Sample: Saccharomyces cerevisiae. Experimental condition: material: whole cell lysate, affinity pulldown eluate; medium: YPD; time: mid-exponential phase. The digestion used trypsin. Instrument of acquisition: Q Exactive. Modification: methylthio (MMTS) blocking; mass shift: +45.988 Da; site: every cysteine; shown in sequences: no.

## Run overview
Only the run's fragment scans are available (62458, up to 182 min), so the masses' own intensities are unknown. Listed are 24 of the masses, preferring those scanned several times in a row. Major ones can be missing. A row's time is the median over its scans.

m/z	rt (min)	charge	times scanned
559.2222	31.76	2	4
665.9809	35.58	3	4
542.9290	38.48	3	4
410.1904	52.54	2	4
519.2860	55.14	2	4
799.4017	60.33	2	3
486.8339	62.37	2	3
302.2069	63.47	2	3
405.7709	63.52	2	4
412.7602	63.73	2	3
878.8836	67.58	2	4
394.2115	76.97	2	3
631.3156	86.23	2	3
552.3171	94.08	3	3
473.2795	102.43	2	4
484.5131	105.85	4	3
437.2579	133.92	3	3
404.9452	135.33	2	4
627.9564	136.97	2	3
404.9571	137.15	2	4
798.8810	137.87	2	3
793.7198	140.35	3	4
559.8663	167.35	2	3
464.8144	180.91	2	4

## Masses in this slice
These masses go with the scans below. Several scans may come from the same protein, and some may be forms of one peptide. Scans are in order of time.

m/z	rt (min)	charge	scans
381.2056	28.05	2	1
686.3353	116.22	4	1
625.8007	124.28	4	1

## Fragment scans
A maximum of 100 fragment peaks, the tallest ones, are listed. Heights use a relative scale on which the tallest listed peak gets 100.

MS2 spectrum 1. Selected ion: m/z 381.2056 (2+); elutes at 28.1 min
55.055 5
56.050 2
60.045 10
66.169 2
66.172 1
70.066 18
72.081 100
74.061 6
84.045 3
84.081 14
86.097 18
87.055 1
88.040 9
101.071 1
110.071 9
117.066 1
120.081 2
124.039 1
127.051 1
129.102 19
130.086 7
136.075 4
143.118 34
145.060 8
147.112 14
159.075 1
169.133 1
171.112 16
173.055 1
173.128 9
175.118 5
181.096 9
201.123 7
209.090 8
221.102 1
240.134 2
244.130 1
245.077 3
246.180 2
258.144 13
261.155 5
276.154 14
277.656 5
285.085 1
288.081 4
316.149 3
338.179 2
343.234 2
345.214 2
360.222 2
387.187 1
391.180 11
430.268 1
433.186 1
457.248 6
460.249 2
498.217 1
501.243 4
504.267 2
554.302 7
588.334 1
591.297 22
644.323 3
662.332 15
Marked peaks: 147.112 y1 +K; 276.154 y2 +E; 391.180 y3 +D; 504.267 y4 +I; 591.297 y5 +S; 662.332 y6 +A; 171.112 b2 +VA; 258.144 b3 +S; 129.102 y1-H2O; 130.086 y1-NH3; 644.323 y6-H2O; 240.134 b3-H2O; 143.118 a2; 159.075 internal AS; 173.128 internal SI-CO; 201.123 internal SI; 245.077 internal DE; 316.149 internal SID; 387.187 internal ASID; 60.045 imm. S; 72.081 imm. V; 84.045 imm. E-H2O; 84.081 imm. K-NH3; 86.097 imm. L/I; 88.040 imm. D
Matches:
- VASIDEK [99%]
Source protein: 5-methyltetrahydropteroyltriglutamate--homocysteine methyltransferase (MET6, P05694)

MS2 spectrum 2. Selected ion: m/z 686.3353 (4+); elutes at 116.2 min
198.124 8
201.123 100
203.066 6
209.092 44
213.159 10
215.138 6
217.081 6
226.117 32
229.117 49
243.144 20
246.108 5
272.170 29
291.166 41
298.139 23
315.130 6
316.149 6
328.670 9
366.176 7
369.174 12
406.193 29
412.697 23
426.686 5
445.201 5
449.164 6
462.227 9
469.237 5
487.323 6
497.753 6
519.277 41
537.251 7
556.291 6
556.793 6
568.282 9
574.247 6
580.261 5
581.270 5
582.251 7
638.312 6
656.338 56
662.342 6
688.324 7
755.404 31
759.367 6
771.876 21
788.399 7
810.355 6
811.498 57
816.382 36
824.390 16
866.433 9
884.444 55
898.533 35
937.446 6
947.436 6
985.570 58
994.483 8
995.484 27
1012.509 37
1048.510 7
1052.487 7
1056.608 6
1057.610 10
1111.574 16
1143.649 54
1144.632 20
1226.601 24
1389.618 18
Marked peaks: 291.166 y3 +GSK; 406.193 y4 +D; 519.277 y5 +I; 656.338 y6 +H; 328.670 y6++; 755.404 y7 +V; 884.444 y8 +E; 1012.509 y9 +Q; 1111.574 y10 +V; 556.291 y10++; 1226.601 y11 +D; 243.144 b2 +NK; 445.201 b4 +SD; 574.247 b5 +E; 824.390 b7 +LH; 412.697 b7++; 469.237 b8++ +L; 1052.487 b9 +D; 816.382 b14++; 866.433 y8-H2O; 995.484 y9-NH3; 497.753 y9-H2O++; 226.117 b2-NH3; 201.123 internal LD-CO; 203.066 internal SD; 217.081 internal DT; 229.117 internal LD; 366.176 internal HLD; 556.793 y10++ isotope
Matches:
- NKSDELHLDTSYLDVQEVHIDGSK [99%]
Source protein: Leucine aminopeptidase 2 (LAP2, Q10740)

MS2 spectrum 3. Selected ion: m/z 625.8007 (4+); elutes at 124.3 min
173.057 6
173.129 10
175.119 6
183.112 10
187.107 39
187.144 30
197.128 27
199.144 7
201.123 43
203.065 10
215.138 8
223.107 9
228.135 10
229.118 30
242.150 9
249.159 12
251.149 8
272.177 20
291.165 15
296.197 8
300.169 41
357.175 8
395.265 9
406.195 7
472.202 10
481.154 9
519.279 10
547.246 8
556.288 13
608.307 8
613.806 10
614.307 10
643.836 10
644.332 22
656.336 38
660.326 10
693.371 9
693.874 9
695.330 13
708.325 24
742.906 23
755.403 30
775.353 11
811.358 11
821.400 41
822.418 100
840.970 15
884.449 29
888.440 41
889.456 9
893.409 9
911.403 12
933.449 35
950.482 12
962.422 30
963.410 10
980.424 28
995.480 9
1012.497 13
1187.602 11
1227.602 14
Against scan 2, the neutral mass is about 242.14 Da lighter. Shared peaks include that scan's y3, y4, y5, y6, y7, y8, y9 and y10++. Shifted by that mass: scan 2's b4 to 203.065 (b2 here).
Marked peaks: 291.165 y3 +GSK; 406.195 y4 +D; 519.279 y5 +I; 656.336 y6 +H; 755.403 y7 +V; 884.449 y8 +E; 1012.497 y9 +Q; 556.288 y10++ +V; 613.806 y11++ +D; 203.065 b2 +SD; 695.330 b6; 911.403 b8 +DT; 995.480 y9-NH3; 893.409 b8-H2O; 980.424 b9-H2O; 357.175 internal VQE; 472.202 internal DVQE; 614.307 y11++ isotope
Matches:
- SDELHLDTSYLDVQEVHIDGSK [99%]
Source protein: Leucine aminopeptidase 2 (LAP2, Q10740)
Apparently also in the isolation window: VKDSDYIPVVVVGNKLDLENER (4+, m/z 626.08): 175.119 y1; 547.246 y4; 660.326 y5; 775.353 y6; 821.400 b7; 888.440 y7; 1187.602 y10

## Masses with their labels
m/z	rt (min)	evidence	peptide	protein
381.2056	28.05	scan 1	VASIDEK	MET6
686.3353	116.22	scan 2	NKSDELHLDTSYLDVQEVHIDGSK	LAP2
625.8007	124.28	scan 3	SDELHLDTSYLDVQEVHIDGSK	LAP2

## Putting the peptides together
- Scans 2 and 3: 2 peptides of Leucine aminopeptidase 2 (LAP2, Q10740). These scans cover residues 101-124 of its 671 residues.